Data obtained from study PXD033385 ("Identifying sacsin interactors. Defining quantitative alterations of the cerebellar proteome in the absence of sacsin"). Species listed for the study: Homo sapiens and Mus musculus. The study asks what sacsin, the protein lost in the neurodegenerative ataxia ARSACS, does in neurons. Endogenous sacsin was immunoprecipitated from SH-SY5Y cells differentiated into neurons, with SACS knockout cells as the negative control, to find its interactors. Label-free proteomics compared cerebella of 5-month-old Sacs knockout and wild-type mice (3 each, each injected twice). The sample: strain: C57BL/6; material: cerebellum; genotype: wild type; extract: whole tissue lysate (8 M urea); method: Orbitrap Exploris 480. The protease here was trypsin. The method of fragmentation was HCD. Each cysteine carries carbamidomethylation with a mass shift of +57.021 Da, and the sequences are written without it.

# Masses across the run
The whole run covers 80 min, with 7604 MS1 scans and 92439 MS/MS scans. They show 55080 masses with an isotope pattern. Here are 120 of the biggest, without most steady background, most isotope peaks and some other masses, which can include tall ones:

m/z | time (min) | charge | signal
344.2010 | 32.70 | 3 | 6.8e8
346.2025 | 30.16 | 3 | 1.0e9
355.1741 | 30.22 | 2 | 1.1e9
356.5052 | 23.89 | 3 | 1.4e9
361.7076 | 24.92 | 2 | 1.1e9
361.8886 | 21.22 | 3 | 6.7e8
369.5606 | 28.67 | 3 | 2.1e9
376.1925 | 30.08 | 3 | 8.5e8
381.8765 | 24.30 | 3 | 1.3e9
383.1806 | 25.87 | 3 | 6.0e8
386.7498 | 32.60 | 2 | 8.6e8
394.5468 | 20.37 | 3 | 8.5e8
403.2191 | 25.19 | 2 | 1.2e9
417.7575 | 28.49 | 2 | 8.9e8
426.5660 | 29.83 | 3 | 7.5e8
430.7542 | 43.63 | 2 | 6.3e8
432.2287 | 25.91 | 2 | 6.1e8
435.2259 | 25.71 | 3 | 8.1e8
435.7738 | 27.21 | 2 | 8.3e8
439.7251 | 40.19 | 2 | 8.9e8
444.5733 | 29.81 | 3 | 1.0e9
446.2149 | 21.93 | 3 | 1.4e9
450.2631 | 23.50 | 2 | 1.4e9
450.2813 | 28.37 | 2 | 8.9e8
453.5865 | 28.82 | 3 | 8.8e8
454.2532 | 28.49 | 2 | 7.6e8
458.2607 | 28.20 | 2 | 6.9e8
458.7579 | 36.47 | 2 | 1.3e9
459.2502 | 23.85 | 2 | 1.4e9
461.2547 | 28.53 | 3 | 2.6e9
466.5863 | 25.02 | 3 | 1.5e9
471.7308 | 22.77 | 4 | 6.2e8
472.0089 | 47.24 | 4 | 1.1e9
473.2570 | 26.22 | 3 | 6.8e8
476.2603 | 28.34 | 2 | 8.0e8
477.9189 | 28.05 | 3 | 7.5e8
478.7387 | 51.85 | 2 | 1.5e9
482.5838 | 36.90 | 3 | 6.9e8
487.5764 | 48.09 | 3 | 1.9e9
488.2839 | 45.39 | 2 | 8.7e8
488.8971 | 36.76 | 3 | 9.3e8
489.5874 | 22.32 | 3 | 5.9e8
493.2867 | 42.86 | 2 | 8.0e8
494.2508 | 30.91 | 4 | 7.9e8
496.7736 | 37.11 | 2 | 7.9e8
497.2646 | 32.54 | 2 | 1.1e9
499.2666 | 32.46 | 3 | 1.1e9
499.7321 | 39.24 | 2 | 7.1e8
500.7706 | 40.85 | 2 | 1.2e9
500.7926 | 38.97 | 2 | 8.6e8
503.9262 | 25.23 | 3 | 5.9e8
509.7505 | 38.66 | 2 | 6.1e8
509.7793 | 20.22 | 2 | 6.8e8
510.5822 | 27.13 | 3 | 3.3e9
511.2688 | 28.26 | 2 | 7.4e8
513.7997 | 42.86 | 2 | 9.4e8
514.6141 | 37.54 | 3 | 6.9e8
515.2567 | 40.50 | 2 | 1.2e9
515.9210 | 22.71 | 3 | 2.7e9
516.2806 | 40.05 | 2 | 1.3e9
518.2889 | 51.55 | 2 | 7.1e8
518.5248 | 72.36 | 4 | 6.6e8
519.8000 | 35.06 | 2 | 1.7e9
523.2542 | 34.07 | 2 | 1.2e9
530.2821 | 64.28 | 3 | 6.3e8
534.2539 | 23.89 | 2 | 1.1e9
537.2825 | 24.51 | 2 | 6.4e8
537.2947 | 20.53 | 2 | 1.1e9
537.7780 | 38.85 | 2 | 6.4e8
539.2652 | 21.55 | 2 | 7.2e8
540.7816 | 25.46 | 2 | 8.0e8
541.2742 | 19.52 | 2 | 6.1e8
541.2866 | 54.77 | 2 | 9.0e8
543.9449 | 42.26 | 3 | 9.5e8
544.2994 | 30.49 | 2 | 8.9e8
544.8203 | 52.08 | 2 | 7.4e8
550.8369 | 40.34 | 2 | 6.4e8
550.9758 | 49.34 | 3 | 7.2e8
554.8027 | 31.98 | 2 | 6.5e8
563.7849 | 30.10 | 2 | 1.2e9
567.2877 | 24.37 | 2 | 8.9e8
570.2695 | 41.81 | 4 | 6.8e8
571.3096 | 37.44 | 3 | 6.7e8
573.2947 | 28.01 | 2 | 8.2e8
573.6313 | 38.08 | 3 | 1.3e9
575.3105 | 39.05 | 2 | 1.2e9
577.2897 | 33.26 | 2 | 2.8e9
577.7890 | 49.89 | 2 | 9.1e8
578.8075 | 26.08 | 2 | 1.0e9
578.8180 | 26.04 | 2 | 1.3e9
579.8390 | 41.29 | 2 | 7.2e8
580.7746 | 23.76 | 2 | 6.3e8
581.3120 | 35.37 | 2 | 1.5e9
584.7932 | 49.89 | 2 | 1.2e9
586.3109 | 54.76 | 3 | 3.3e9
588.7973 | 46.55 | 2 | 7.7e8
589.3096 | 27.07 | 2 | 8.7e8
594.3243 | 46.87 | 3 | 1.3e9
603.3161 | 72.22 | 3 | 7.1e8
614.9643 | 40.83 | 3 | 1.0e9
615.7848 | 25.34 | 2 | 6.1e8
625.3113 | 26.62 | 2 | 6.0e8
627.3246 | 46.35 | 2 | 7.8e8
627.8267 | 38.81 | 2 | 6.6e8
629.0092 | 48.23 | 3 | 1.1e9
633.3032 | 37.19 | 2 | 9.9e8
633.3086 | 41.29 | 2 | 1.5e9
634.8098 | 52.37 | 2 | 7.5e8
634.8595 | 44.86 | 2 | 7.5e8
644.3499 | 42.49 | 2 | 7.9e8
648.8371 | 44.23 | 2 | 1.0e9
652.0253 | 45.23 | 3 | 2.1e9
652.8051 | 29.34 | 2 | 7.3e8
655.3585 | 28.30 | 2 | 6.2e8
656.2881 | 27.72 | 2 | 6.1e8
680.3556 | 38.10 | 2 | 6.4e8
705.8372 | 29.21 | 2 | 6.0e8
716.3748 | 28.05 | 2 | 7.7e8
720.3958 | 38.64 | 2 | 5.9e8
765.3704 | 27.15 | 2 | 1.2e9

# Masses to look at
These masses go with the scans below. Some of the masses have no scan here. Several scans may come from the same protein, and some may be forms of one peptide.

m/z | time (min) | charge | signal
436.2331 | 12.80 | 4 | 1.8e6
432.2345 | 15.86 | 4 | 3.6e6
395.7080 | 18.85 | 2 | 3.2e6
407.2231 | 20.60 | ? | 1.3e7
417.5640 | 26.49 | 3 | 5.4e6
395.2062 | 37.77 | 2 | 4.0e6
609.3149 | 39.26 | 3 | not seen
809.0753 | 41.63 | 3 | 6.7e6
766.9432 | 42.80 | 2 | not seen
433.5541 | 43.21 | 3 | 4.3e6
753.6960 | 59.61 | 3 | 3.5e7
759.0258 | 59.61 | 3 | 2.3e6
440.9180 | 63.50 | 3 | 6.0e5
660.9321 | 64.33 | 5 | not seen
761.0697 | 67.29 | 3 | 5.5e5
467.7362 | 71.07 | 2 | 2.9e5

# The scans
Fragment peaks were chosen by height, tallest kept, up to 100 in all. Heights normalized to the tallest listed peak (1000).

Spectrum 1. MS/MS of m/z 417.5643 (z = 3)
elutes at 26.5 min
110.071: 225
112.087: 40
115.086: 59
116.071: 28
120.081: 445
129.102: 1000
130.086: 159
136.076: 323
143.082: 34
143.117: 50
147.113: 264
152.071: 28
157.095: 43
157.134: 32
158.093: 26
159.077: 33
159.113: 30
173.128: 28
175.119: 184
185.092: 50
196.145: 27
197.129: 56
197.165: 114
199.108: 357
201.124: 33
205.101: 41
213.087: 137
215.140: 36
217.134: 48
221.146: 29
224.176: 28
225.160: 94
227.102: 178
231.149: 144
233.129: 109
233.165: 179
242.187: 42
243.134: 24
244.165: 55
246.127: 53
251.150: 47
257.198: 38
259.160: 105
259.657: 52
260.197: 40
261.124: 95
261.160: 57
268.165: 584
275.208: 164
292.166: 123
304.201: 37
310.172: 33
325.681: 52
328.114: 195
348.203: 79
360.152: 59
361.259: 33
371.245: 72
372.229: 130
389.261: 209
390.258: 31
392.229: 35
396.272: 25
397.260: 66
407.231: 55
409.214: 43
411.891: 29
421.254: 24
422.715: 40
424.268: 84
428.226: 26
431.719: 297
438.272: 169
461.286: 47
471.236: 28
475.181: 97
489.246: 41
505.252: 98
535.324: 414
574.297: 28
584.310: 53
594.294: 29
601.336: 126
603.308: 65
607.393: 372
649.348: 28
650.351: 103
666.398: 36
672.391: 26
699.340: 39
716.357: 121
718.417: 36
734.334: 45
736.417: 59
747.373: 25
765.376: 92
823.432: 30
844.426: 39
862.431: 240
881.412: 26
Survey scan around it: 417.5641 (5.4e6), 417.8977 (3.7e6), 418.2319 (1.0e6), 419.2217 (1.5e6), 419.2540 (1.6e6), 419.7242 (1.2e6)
Call: KLFPDDPYKK - very strong
Source protein: Glutathione S-transferase omega-1 (Gsto1, O09131)
Marked peaks: 129.102 y1-H2O | 268.165 y4^2 | 120.081 imm(F) | 535.324 y4 | 136.076 imm(Y) | 431.719 y7^2 | 147.113 y1 | 862.431 y7 | 328.114 int PDD | 233.165 int LF-CO | 438.272 y3 | 275.208 y2 | 130.086 y1-NH3 | 213.087 int PD | 372.229 b3-NH3 | 601.336 b5 | 292.166 b5-H2O^2 | 716.357 b6 | 233.129 int PY-CO | 650.351 y5 | 505.252 y8^2 | 475.181 int FPDD | 261.124 int PY | 225.160 b2-NH3 | 765.376 y6 | 371.245 b3-H2O | 261.160 int LF | 584.310 b5-NH3 | 325.681 y5^2 | 185.092 int PD-CO | 242.187 b2 | 422.715 y7-H2O^2 | 699.340 b6-NH3 | 844.426 y7-H2O | 257.198 y2-H2O | 361.259 a3 | 411.891 p-NH3^3 | 224.176 b2-H2O | 747.373 y6-H2O

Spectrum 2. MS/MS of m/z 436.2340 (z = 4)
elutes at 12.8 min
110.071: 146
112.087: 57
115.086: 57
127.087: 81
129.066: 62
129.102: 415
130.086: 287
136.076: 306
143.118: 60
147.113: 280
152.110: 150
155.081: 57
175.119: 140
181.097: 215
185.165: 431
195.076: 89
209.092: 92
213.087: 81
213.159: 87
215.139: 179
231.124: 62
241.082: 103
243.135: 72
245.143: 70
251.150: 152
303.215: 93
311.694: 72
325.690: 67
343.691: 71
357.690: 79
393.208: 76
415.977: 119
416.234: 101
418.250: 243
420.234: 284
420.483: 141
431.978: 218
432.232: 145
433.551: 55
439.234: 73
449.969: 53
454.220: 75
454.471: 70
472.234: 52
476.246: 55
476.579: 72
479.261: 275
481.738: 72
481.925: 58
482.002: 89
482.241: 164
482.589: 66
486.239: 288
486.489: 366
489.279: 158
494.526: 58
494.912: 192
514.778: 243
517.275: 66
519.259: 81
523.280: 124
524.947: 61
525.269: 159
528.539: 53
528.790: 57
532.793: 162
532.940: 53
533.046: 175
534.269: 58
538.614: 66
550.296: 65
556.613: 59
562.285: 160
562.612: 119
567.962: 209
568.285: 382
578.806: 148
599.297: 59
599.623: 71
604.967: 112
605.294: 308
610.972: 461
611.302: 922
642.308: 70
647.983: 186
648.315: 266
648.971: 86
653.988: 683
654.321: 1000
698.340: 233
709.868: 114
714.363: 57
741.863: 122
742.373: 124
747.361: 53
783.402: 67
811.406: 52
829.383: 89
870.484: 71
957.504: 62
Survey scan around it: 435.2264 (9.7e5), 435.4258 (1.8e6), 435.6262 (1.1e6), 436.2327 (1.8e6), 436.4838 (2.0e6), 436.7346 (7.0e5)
Call: KRM[Oxidation]GPGAASGGERPNLK - very strong
Source protein: Ras-related protein Rab-1B (Rab1b, Q9D1G1)
Marked peaks: 129.102 y1-H2O | 130.086 y1-NH3 | 420.234 p-CH4SO^4 | 147.113 y1 | 479.261 y9^2 | 514.778 y10^2 | 431.978 p-NH3^4 | 494.912 b15^3 | 578.806 y12^2 | 432.232 b3 | 420.483 p-CH4SO^4 M+1 | 741.863 b15^2 | 357.690 b7^2 | 393.208 b8^2 | 870.484 y8 | 538.614 y16^3 | 550.296 y11^2 | 957.504 y9 | 112.087 imm(R-NH3) | 714.363 b7 | 472.234 b4-NH3

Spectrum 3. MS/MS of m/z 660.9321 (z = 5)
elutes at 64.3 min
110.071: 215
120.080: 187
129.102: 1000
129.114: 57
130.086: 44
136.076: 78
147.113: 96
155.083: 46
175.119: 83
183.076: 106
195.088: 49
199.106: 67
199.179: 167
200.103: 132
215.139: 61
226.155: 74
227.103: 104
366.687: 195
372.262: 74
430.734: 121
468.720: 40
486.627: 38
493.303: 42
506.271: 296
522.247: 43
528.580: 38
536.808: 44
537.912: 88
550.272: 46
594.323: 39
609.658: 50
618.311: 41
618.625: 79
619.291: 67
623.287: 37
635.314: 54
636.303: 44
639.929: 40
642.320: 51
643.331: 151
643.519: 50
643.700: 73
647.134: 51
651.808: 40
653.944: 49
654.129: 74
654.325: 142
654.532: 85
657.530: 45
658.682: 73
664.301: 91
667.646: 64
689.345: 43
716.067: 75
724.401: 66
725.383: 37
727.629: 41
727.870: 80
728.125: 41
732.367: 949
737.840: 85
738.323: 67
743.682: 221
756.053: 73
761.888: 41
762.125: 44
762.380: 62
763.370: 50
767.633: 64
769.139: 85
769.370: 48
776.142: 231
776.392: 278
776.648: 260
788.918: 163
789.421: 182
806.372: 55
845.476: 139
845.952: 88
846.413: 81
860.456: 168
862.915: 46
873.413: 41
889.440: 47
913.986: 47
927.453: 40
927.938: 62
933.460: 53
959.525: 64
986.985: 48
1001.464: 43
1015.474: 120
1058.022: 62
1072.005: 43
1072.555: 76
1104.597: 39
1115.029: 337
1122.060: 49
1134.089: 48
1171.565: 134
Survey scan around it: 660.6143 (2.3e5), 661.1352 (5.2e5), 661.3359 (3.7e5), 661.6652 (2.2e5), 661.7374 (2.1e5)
Call: AQGHGAKGDNVYEFHLEFLDLVKPEPAYR - very strong
Source protein: Very-long-chain (3R)-3-hydroxyacyl-CoA dehydratase 3 (Hacd3, Q8K2C9)
Marked peaks: 732.367 y6 | 1115.029 b20^2 | 506.271 y4 | 743.682 b20^3 | 110.071 imm(H) | 366.687 y6^2 | 120.080 imm(F) | 789.421 y13^2 M+1 | 860.456 y7 | 788.918 y13^2 | 845.476 y14^2 | 1171.565 b21^2 | 200.103 b2 | 430.734 y7^2 | 183.076 b2-NH3 | 227.103 int PE | 664.301 b13^2 | 537.912 b15^3 | 737.840 b14^2 | 175.119 y1 | 618.625 b17^3 | 136.076 imm(Y) | 226.155 int KP | 756.053 y18^3 | 658.682 y16^3 | 199.106 int PE-CO | 724.401 y12^2 | 667.646 b18^3 | 959.525 y8 | 129.114 imm(R) | 806.372 b15^2 | 635.314 y5 | 609.658 y15^3 | 195.088 int GH | 889.440 b24^3 | 913.986 y15^2 | 862.915 b16^2 | 657.530 p-NH3^5 | 536.808 y9^2 | 689.345 b8-H2O | 522.247 b6 | 468.720 b10^2 | 594.323 y10^2

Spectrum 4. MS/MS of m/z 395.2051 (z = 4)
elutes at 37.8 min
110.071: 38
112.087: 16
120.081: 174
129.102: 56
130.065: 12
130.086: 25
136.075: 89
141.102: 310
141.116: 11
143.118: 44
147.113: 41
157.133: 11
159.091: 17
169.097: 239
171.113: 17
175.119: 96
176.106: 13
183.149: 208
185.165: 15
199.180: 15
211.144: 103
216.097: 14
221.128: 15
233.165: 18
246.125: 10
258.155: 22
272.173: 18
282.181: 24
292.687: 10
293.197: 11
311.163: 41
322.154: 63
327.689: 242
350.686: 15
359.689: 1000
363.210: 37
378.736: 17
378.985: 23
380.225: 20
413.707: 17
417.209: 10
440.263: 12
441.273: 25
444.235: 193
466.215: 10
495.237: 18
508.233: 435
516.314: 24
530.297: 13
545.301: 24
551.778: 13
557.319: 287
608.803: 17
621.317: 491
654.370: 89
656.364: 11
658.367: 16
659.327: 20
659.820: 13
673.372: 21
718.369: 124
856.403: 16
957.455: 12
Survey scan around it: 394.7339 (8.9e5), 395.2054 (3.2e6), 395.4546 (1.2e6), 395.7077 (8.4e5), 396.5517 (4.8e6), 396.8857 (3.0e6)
Call: unassigned

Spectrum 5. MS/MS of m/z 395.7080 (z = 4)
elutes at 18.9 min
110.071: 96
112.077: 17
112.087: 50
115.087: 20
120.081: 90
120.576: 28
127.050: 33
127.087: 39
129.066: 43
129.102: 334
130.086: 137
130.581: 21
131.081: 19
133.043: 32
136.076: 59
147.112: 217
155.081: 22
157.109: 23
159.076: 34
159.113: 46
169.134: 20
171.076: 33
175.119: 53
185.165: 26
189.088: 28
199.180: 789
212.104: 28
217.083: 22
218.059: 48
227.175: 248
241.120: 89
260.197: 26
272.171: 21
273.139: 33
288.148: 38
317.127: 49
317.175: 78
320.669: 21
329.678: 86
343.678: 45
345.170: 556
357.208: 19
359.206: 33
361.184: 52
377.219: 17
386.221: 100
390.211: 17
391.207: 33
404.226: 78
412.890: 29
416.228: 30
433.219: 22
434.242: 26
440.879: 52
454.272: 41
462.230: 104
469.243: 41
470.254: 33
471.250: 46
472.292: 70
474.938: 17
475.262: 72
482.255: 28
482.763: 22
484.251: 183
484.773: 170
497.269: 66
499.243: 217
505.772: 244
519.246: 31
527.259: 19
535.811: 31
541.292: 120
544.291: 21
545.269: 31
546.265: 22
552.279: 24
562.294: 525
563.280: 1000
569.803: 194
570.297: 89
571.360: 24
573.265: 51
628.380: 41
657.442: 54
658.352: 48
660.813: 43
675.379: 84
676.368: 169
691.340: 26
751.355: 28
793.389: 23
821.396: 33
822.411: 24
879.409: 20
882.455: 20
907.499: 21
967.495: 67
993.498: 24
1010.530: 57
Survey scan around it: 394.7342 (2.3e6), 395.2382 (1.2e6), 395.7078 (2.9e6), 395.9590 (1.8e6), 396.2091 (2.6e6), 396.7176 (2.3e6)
Against scan 2, this peptide measures about 162.10 Da lighter. Recurring here: scan 2's y1. Shifted by that mass, divided by the ion's charge: that scan's b15^2 to 660.813 (b14^2 here), b15^3 to 440.879 (b14^3 here).
Call: RMGPGAAS[Dehydrated]GGERPNLK - weak; or RMGPGAASGGE[Dehydrated]RPNLK - very weak
Same sequence; the site is what is uncertain.
Source protein: Ras-related protein Rab-1B (Rab1b, Q9D1G1)
Marked peaks (best match): 345.170 b3 | 129.102 y1-H2O | 505.772 y10^2 | 499.243 b5 | 147.112 y1 | 569.803 y12^2 | 130.086 y1-NH3 | 541.292 y11^2 | 241.120 b5-H2O^2 | 317.175 a3 | 1010.530 y10 | 440.879 b14^3 | 112.087 imm(R-NH3) | 471.250 a5 | 660.813 b14^2 | 288.148 b2 | 391.207 p-H2O^4 | 470.254 y9^2 | 212.104 int GPG | 260.197 y2 | 546.265 b12-H2O^2

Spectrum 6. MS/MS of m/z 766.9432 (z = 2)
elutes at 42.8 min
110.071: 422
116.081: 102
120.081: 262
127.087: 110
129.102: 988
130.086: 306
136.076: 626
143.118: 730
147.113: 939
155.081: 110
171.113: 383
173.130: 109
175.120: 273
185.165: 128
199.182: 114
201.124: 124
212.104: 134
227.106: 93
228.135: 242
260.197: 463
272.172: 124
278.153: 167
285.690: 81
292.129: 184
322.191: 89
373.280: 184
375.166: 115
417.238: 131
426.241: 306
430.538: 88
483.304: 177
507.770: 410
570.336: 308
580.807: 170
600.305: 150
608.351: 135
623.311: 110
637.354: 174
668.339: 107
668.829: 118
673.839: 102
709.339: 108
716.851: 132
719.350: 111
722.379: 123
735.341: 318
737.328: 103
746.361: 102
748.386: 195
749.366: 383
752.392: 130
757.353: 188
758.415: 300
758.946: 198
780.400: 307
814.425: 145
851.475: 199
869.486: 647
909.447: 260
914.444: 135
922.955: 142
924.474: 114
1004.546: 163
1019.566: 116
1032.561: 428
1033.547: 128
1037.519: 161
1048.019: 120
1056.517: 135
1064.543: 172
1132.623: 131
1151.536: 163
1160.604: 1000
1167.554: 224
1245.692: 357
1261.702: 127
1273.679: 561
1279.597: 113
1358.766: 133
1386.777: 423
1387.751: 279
Call: RINVSPTTYQLLK - very strong
Source protein: Guanylate cyclase soluble subunit alpha-2 (Gucy1a2, F8VQK3)
Marked peaks: 1160.604 b10 | 129.102 y1-H2O | 147.113 y1 | 869.486 b8 | 136.076 imm(Y) | 1273.679 b11 | 260.197 y2 | 1386.777 b12 | 507.770 b9-H2O^2 | 1245.692 y11-H2O | 570.336 b5 | 426.241 b8-H2O^2 | 130.086 y1-NH3 | 851.475 b8-H2O | 292.129 int YQ | 373.280 y3 | 483.304 b4 | 637.354 b11^2 | 580.807 b10^2 | 1358.766 y12-H2O | 1132.623 y10-NH3 | 1033.547 y9-NH3
Another precursor seems to contribute: AVGLISHVLEQNQEGDAAYRK (3+, m/z 766.73): 171.113 b2 | 228.135 b3 | 608.351 y5 | 780.400 y7 | 909.447 y8 | 1151.536 y10 | 1279.597 y11

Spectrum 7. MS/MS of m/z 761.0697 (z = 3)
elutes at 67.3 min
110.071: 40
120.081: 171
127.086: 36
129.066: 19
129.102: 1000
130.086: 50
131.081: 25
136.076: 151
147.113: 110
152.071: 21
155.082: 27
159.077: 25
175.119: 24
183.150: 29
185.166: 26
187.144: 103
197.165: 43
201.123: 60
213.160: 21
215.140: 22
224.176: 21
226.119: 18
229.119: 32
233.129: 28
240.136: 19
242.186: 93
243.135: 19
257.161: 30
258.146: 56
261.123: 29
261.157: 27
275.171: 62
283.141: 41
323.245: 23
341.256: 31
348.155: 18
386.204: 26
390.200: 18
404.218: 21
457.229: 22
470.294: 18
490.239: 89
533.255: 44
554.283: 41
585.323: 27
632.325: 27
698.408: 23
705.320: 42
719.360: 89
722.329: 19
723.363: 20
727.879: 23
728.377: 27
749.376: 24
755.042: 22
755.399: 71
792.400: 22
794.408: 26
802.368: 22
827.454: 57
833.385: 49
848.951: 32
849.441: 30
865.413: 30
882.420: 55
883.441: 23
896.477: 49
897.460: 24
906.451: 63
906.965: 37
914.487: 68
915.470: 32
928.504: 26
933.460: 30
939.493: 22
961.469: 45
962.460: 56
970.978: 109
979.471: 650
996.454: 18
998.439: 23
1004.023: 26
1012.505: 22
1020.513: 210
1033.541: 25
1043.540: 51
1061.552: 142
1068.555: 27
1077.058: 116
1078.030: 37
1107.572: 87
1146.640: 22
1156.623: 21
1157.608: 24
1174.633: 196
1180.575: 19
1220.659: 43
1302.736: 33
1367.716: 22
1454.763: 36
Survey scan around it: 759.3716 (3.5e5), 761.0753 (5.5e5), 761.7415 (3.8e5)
Call: KLVEDLESFLKPYSVEEQK - very strong
Source protein: Sodium/potassium-transporting ATPase subunit beta-3 (Atp1b3, P97370)
Marked peaks: 129.102 y1-H2O | 979.471 y8 | 1020.513 y17^2 | 1174.633 b10 | 120.081 imm(F) | 136.076 imm(Y) | 1061.552 b9 | 1077.058 y18^2 | 147.113 y1 | 970.978 y16^2 | 242.186 b2 | 719.360 y6 | 490.239 y8^2 | 1107.572 y9 | 755.399 p-NH3^3 | 914.487 b8 | 906.451 y15^2 | 275.171 y2 | 201.123 int VE-CO | 827.454 b7 | 962.460 y8-NH3 | 258.146 y2-NH3 | 882.420 y7 | 1043.540 b9-H2O | 130.086 y1-NH3 | 896.477 b8-H2O | 961.469 y8-H2O | 533.255 y4 | 1220.659 y10 | 554.283 y9^2 | 1454.763 y12 | 1302.736 b11 | 229.119 int VE | 848.951 y14^2 | 341.256 b3 | 257.161 y2-H2O | 261.123 int PY | 233.129 int PY-CO | 728.377 y12^2 M+1 | 585.323 b5 | 632.325 y5 | 1068.555 y18-NH3^2 | 1004.023 b17^2 | 185.166 int LV-CO | 386.204 y3-H2O | 1157.608 b10-NH3 | 897.460 b8-NH3 | 698.408 b6 | 323.245 b3-H2O | 727.879 y12^2 | 215.140 int LE-CO | 1367.716 y11 | 939.493 b16^2 | 1146.640 a10 | 792.400 y13^2 | 457.229 int LVED | 404.218 y3 | 224.176 b2-H2O | 213.160 int LV | 1156.623 b10-H2O | 243.135 int LE | 470.294 b4 | 348.155 int PYS

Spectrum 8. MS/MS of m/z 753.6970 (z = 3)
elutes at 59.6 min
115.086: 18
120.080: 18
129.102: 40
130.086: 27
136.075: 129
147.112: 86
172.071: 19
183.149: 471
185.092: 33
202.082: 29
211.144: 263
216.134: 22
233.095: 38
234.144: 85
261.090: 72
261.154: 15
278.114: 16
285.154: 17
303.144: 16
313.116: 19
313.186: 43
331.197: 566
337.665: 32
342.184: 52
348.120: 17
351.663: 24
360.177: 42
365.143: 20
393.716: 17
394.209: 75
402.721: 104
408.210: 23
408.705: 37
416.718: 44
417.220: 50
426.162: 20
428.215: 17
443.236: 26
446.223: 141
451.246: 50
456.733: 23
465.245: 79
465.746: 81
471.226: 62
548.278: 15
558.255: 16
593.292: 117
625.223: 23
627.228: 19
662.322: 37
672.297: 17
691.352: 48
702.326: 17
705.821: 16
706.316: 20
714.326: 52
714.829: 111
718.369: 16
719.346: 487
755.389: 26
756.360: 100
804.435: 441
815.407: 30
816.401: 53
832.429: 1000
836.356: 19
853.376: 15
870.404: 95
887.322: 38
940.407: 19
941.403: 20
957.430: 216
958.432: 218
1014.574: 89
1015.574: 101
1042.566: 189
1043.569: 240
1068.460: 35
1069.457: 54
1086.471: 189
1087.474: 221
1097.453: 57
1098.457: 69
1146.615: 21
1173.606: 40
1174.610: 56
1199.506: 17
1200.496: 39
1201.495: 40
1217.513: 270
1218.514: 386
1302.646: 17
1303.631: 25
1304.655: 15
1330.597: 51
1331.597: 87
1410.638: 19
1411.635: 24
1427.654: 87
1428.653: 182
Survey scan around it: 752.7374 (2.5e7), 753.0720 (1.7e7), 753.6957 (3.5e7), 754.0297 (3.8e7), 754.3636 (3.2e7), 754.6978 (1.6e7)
Call: YREVNGLPIMESNYFDPSK - very strong
Source protein: NADH dehydrogenase [ubiquinone] 1 beta subcomplex subunit 11, mitochondrial (Ndufb11, O09111)
Marked peaks: 832.429 b7 | 331.197 y3 | 719.346 b6 | 183.149 int LP-CO | 804.435 a7 | 1218.514 y10 M+1 | 1217.513 y10 | 211.144 int LP | 1043.569 b9 M+1 | 1087.474 y9 M+1 | 958.432 y8 M+1 | 957.430 y8 | 1042.566 b9 | 1086.471 y9 | 446.223 y4 | 136.075 imm(Y) | 593.292 y5 | 1015.574 a9 M+1 | 756.360 y6 | 870.404 y7 | 1014.574 a9 | 1427.654 y12 | 147.112 y1 | 234.144 y2 | 465.746 b8^2 M+1 | 465.245 b8^2 | 261.090 int ME | 471.226 int PIME | 1174.610 b10 M+1 | 342.184 int PIM | 714.326 y12^2 | 1330.597 y11 | 691.352 a6 | 416.718 b7^2 | 313.186 y3-H2O | 360.177 b6^2 | 1173.606 b10 | 129.102 y1-H2O | 1201.495 y10-NH3 M+1 | 1200.496 y10-NH3 | 233.095 int ME-CO | 662.322 b5 | 1068.460 y9-H2O | 185.092 int PS | 815.407 b7-NH3 | 202.082 int SN | 130.086 y1-NH3 | 351.663 b6-NH3^2 | 408.210 b7-NH3^2 | 456.733 b8-NH3^2 | 216.134 y2-H2O | 941.403 y8-NH3 M+1 | 706.316 y12-NH3^2 M+1 | 365.143 int SNY | 426.162 int YFD | 940.407 y8-NH3 | 172.071 int NG | 120.080 imm(F) | 1302.646 b11 | 428.215 y4-H2O | 348.120 int MES | 702.326 b6-NH3 | 1199.506 y10-H2O | 285.154 int NGL | 672.297 int PIMESN | 705.821 y12-NH3^2 | 558.255 int PIMES | 278.114 int NY | 303.144 b2-NH3 | 853.376 y7-NH3 | 548.278 b4

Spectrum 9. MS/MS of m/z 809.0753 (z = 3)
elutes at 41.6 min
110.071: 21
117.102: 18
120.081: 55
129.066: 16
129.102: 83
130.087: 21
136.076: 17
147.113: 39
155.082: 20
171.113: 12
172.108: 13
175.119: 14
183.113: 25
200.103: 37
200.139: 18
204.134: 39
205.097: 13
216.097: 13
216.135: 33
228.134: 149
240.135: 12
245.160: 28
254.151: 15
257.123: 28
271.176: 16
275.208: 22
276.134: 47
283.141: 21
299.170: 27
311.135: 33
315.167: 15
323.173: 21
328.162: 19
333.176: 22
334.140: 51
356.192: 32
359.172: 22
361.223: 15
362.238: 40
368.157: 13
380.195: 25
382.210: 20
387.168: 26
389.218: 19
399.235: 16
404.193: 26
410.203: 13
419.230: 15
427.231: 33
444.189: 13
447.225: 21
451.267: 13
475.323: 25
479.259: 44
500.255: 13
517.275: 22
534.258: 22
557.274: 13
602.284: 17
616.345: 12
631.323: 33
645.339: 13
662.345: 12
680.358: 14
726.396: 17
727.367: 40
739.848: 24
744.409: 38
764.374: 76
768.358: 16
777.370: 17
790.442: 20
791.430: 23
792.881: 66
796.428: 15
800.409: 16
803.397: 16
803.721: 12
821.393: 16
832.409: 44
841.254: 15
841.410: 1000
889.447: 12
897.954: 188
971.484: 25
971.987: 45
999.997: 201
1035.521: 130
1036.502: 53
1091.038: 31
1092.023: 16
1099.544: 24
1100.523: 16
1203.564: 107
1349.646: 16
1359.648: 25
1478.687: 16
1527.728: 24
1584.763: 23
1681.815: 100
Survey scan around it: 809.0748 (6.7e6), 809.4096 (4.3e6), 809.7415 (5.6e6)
Call: GAVQAGFLPGPAGVPREGSGTGEEGK - very strong
Source protein: Exocyst complex component 8 (Exoc8, Q6PGF7)
Marked peaks: 841.410 y18^2 | 999.997 y21^2 | 897.954 y19^2 | 228.134 b3 | 1035.521 y22^2 | 1203.564 y12 | 1681.815 y18 | 129.102 y1-H2O | 764.374 y16^2 | 792.881 y17^2 | 120.081 imm(F) | 276.134 int AGF | 971.987 y20^2 M+1 | 832.409 y18-H2O^2 | 479.259 int PGPAGV | 204.134 y2 | 147.113 y1 | 744.409 b8 | 200.103 int QA | 631.323 b7 | 427.231 b5 | 356.192 b4 | 1091.038 y23-NH3^2 | 257.123 int QAG | 299.170 int AVQ | 404.193 int QAGF | 1359.648 y14 | 380.195 int PGPAG | 971.484 y20^2 | 1527.728 y16 | 1099.544 y23^2 | 1584.763 y17 | 333.176 y3 | 130.087 y1-NH3 | 283.141 int GPAG | 323.173 int PGPA | 155.082 int PG | 389.218 int AGFL | 200.139 a3 | 726.396 b8-H2O | 602.284 y12^2 | 399.235 a5 | 803.397 p-NH3^3 | 129.066 b2 | 254.151 int GVP | 315.167 y3-H2O | 410.203 b5-NH3 | 205.097 int GF | 216.097 int GTG | 172.108 int QA-CO | 889.447 y19-NH3^2 | 171.113 int AV

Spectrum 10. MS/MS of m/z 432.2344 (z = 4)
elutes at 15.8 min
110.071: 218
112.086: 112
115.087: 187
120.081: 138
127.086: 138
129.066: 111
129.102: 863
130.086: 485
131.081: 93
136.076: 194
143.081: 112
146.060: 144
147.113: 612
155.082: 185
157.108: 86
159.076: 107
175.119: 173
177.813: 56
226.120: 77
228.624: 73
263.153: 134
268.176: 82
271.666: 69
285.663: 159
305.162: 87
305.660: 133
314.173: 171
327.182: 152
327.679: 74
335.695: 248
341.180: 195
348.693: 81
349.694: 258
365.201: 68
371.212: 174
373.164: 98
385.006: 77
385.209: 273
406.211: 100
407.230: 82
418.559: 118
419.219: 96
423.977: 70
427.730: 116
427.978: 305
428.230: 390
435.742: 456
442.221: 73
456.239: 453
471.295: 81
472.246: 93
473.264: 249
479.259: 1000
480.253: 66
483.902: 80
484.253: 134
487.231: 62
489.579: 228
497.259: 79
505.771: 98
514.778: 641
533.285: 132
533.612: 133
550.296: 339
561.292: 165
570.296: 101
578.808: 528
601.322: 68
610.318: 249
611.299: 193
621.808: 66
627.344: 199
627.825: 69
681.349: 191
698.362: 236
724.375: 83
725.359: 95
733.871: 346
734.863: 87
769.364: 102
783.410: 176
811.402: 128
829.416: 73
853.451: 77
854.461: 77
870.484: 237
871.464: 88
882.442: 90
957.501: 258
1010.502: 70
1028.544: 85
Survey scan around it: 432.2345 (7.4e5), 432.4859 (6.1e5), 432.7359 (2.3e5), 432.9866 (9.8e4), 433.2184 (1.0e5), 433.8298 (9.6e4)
Relative to scan 2, the neutral mass is about 16.00 Da lighter. Recurring here: scan 2's y1, y8, y9, y9^2, y10^2, y11^2 and y12^2. Moved by the same mass, divided by the ion's charge: that scan's b7^2 to 349.694, b8^2 to 385.209, b15^2 to 733.871, b15^3 to 489.579, y16^3 to 533.285.
Call: KRMGPGAASGGERPNLK - very strong
Source protein: Ras-related protein Rab-1B (Rab1b, Q9D1G1)
Marked peaks: 479.259 y9^2 | 129.102 y1-H2O | 514.778 y10^2 | 147.113 y1 | 578.808 y12^2 | 130.086 y1-NH3 | 435.742 y8^2 | 456.239 b4-NH3 | 428.230 p-NH3^4 M+1 | 733.871 b15^2 | 550.296 y11^2 | 427.978 p-NH3^4 | 385.209 b8^2 | 349.694 b7^2 | 957.501 y9 | 473.264 b4 | 610.318 b6-NH3 | 870.484 y8 | 489.579 b15^3 | 627.344 b6 | 341.180 b7-NH3^2 | 681.349 b7-NH3 | 115.087 int AA-CO | 155.082 int GP | 314.173 b6^2 | 285.663 b5^2 | 127.086 int GP-CO | 305.660 b6-NH3^2 | 533.285 y16^3 | 418.559 y13^3 | 427.730 p-H2O^4 | 143.081 int AA | 112.086 imm(R-NH3) | 129.066 int GA | 159.076 int AS | 570.296 y12-NH3^2 | 505.771 y10-H2O^2 | 419.219 b13^3 | 725.359 b15-NH3^2 | 131.081 int AS-CO | 305.162 b10^3 | 1028.544 y10 | 407.230 y7^2 | 268.176 b2-NH3 | 471.295 y4 | 854.461 y8-NH3 M+1 | 853.451 y8-NH3 | 226.120 int PGA | 228.624 b4-NH3^2 | 442.221 int RMGP

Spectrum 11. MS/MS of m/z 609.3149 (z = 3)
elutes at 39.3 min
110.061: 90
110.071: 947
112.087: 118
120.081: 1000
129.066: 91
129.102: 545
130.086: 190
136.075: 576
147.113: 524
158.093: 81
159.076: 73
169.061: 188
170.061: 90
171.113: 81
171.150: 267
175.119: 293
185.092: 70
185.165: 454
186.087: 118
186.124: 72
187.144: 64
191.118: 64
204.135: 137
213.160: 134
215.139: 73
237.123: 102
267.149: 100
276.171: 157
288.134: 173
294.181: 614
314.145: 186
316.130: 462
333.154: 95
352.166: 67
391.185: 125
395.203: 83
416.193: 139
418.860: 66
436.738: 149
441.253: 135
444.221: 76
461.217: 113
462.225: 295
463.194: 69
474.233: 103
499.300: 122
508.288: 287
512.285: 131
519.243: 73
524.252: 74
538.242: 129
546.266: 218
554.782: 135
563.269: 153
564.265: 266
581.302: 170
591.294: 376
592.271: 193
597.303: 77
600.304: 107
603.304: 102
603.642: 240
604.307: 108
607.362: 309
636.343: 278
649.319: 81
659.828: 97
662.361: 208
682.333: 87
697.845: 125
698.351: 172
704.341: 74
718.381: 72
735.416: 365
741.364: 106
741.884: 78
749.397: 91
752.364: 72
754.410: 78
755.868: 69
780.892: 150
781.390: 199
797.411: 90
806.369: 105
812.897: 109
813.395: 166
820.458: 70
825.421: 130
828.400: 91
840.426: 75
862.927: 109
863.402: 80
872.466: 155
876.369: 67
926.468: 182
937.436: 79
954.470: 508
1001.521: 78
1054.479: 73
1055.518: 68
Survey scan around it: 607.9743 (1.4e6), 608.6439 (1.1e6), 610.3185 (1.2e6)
Call: RTLQYYEHQVIGYR - very strong
Source protein: Guanylate cyclase soluble subunit alpha-2 (Gucy1a2, F8VQK3)
Marked peaks: 110.071 imm(H) | 136.075 imm(Y) | 954.470 b7 | 735.416 y6 | 607.362 y5 | 175.119 y1 | 508.288 y4 | 603.642 p-NH3^3 | 546.266 b8^2 | 662.361 b5 | 926.468 a7 | 872.466 y7 | 436.738 y7^2 | 825.421 b6 | 499.300 b4 | 112.087 imm(R-NH3) | 603.304 p-H2O^3 | 659.828 b10^2 | 395.203 y3 | 158.093 y1-NH3 | 937.436 b7-NH3 | 1001.521 y8 | 186.124 b3^2 | 718.381 y6-NH3

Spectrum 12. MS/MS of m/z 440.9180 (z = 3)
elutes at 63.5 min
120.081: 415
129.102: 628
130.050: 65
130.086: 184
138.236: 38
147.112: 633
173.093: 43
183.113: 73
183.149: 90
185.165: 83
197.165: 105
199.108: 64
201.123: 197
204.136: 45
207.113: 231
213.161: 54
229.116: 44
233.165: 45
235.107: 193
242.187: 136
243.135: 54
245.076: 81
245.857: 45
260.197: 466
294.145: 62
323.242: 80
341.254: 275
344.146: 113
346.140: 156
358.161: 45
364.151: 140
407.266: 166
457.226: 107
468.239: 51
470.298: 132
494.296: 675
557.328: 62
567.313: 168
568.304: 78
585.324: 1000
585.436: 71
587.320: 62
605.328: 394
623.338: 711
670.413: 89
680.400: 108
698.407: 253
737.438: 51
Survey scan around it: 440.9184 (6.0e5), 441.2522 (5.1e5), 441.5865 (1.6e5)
Against scan 7, this peptide measures about 960.46 Da lighter. Shared peaks include that scan's b2, b3, b4, b5, b6 and y1. Shifted by that mass: that scan's y10 to 260.197 (y2 here), y11 to 407.266 (y3 here), y12 to 494.296 (y4 here).
Call: KLVEDLESFLK - very strong
Source protein: Sodium/potassium-transporting ATPase subunit beta-3 (Atp1b3, P97370)
Marked peaks: 585.324 b5 | 623.338 y5 | 494.296 y4 | 147.112 y1 | 129.102 y1-H2O | 260.197 y2 | 120.081 imm(F) | 605.328 y5-H2O | 341.254 b3 | 698.407 b6 | 207.113 int SF-CO | 201.123 int VE-CO | 235.107 int SF | 130.086 y1-NH3 | 567.313 b5-H2O | 407.266 y3 | 346.140 int ESF-H2O | 364.151 int ESF | 242.187 b2 | 470.298 b4 | 344.146 int VED | 680.400 b6-H2O | 457.226 int LVED | 670.413 a6 | 185.165 int LV-CO | 245.076 int ED | 323.242 b3-H2O | 568.304 b5-NH3 | 557.328 a5 | 243.135 int LE | 213.161 int LV | 204.136 y3^2 | 358.161 int EDL | 229.116 int VE

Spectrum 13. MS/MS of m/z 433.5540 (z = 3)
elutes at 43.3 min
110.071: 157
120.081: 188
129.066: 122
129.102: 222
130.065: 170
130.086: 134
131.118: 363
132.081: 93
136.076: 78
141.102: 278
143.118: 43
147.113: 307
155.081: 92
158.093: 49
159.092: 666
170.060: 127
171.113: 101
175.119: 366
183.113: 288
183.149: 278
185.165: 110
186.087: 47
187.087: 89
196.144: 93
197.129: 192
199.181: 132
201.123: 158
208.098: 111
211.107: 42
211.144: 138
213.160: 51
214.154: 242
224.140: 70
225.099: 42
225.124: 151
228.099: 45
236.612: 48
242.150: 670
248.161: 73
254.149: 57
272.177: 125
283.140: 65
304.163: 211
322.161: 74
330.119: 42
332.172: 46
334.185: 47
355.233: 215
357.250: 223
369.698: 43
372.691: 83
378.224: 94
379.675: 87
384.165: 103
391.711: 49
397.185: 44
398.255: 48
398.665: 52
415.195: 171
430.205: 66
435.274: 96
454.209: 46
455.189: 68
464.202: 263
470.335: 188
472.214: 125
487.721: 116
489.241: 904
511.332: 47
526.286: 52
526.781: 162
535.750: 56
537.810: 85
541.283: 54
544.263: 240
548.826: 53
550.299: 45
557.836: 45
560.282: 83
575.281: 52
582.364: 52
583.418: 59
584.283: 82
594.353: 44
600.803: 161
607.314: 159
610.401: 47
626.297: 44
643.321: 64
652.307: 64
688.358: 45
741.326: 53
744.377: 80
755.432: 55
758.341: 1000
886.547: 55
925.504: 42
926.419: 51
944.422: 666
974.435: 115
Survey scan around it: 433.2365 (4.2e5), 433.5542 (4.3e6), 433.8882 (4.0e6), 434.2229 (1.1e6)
Call: LQIWDT[Dehydrated]AGQER - moderate; or LQLWDT[Dehydrated]AGQER - very weak
Mass alone cannot separate the I and L versions.
Source protein: Ras-related protein Rab-1B (Rab1b, Q9D1G1) (or a close relative)
Marked peaks (best match): 758.341 y7 | 489.241 y4 | 242.150 b2 | 159.092 imm(W) | 944.422 y8 | 175.119 y1 | 464.202 y8-NH3^2 | 214.154 a2 | 355.233 b3 | 304.163 y2 | 415.195 y3-NH3 | 225.124 b2-NH3 | 472.214 y4-NH3 | 129.066 int AG | 208.098 y3-NH3^2 | 155.081 int T[Dehydrated]A | 379.675 y7^2 | 560.282 y5 | 584.283 y10-H2O^2 | 322.161 y6^2 | 224.140 b2-H2O | 643.321 y6 | 926.419 y8-H2O | 158.093 y1-NH3 | 236.612 y4-NH3^2 | 186.087 int GQ

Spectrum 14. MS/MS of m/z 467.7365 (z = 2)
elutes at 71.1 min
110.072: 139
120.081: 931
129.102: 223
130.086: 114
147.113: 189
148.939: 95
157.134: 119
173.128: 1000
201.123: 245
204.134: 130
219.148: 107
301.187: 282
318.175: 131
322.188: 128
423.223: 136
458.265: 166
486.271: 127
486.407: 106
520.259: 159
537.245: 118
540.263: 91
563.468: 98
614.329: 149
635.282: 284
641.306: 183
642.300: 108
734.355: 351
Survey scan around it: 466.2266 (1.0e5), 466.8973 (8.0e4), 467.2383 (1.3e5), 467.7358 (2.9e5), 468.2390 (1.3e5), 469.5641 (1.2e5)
Call: LSVDCVNK - strong
Source protein: Synaptoporin (Synpr, Q8BGN8)
Marked peaks: 173.128 a2 | 734.355 y6 | 635.282 y5 | 201.123 b2 | 129.102 y1-H2O | 147.113 y1 | 520.259 y4 | 130.086 y1-NH3

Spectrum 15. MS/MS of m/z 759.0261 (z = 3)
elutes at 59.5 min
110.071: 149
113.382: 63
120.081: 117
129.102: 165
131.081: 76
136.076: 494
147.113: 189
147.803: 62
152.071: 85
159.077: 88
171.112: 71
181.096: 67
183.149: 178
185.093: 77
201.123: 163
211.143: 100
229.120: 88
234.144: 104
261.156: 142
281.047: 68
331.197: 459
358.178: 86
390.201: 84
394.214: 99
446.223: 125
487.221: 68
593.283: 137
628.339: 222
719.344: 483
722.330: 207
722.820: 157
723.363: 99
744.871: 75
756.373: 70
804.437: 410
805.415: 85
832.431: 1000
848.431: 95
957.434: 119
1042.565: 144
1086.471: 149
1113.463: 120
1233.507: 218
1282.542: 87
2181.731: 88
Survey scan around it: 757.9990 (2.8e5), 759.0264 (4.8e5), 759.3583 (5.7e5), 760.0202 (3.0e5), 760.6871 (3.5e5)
Relative to scan 8, this peptide measures about 15.99 Da heavier. The peaks in common include that scan's b9, y1, y2, y3, y4, y5, y8 and y9. Moved by the same mass, divided by the ion's charge: scan 8's y10 to 1233.507, y12^2 to 722.330.
Call: YREVNGLPIM[Oxidation]ESNYFDPSK - very strong
Source protein: NADH dehydrogenase [ubiquinone] 1 beta subcomplex subunit 11, mitochondrial (Ndufb11, O09111)
Marked peaks: 832.431 b7 | 136.076 imm(Y) | 719.344 b6 | 331.197 y3 | 804.437 a7 | 1233.507 y10 | 722.330 y12^2 | 147.113 y1 | 183.149 int LP-CO | 129.102 y1-H2O | 201.123 int EV-CO | 1086.471 y9 | 1042.565 b9 | 593.283 y5 | 446.223 y4 | 957.434 y8 | 120.081 imm(F) | 234.144 y2 | 211.143 int LP | 229.120 int EV | 358.178 int PIM[Oxidation] | 185.093 int PS | 171.112 int GL | 487.221 int PIM[Oxidation]E

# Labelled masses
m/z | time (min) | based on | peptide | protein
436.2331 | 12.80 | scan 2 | KRM[Oxidation]GPGAASGGERPNLK | Rab1b
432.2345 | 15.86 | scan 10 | KRMGPGAASGGERPNLK | Rab1b
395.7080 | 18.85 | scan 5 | RMGPGAAS[Dehydrated]GGERPNLK (site uncertain) | Rab1b
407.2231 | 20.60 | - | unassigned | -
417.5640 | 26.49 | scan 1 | KLFPDDPYKK | Gsto1
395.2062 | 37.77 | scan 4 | unassigned | -
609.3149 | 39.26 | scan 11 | RTLQYYEHQVIGYR | Gucy1a2
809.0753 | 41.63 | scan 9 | GAVQAGFLPGPAGVPREGSGTGEEGK | Exoc8
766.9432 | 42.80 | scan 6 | RINVSPTTYQLLK | Gucy1a2
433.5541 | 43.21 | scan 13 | LQIWDT[Dehydrated]AGQER (I or L uncertain) | Rab1b (or a close relative)
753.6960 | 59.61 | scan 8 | YREVNGLPIMESNYFDPSK | Ndufb11
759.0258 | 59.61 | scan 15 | YREVNGLPIM[Oxidation]ESNYFDPSK | Ndufb11
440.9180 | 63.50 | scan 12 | KLVEDLESFLK | Atp1b3
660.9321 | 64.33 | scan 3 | AQGHGAKGDNVYEFHLEFLDLVKPEPAYR | Hacd3
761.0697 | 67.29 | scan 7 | KLVEDLESFLKPYSVEEQK | Atp1b3
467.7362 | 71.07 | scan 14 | LSVDCVNK | Synpr

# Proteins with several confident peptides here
- Scans 2, 5, 10 and 13: 3 peptides of Ras-related protein Rab-1B (Rab1b, Q9D1G1). These scans cover residues 59-69 and 171-187 of its 201 residues. 1 of the peptides could also come from a close relative.
- Scans 6 and 11: 2 peptides of Guanylate cyclase soluble subunit alpha-2 (Gucy1a2, F8VQK3). These scans cover residues 109-122 and 653-665 of its 730 residues.
- Scans 7 and 12: 2 peptides of Sodium/potassium-transporting ATPase subunit beta-3 (Atp1b3, P97370). These scans cover residues 105-123 of its 278 residues.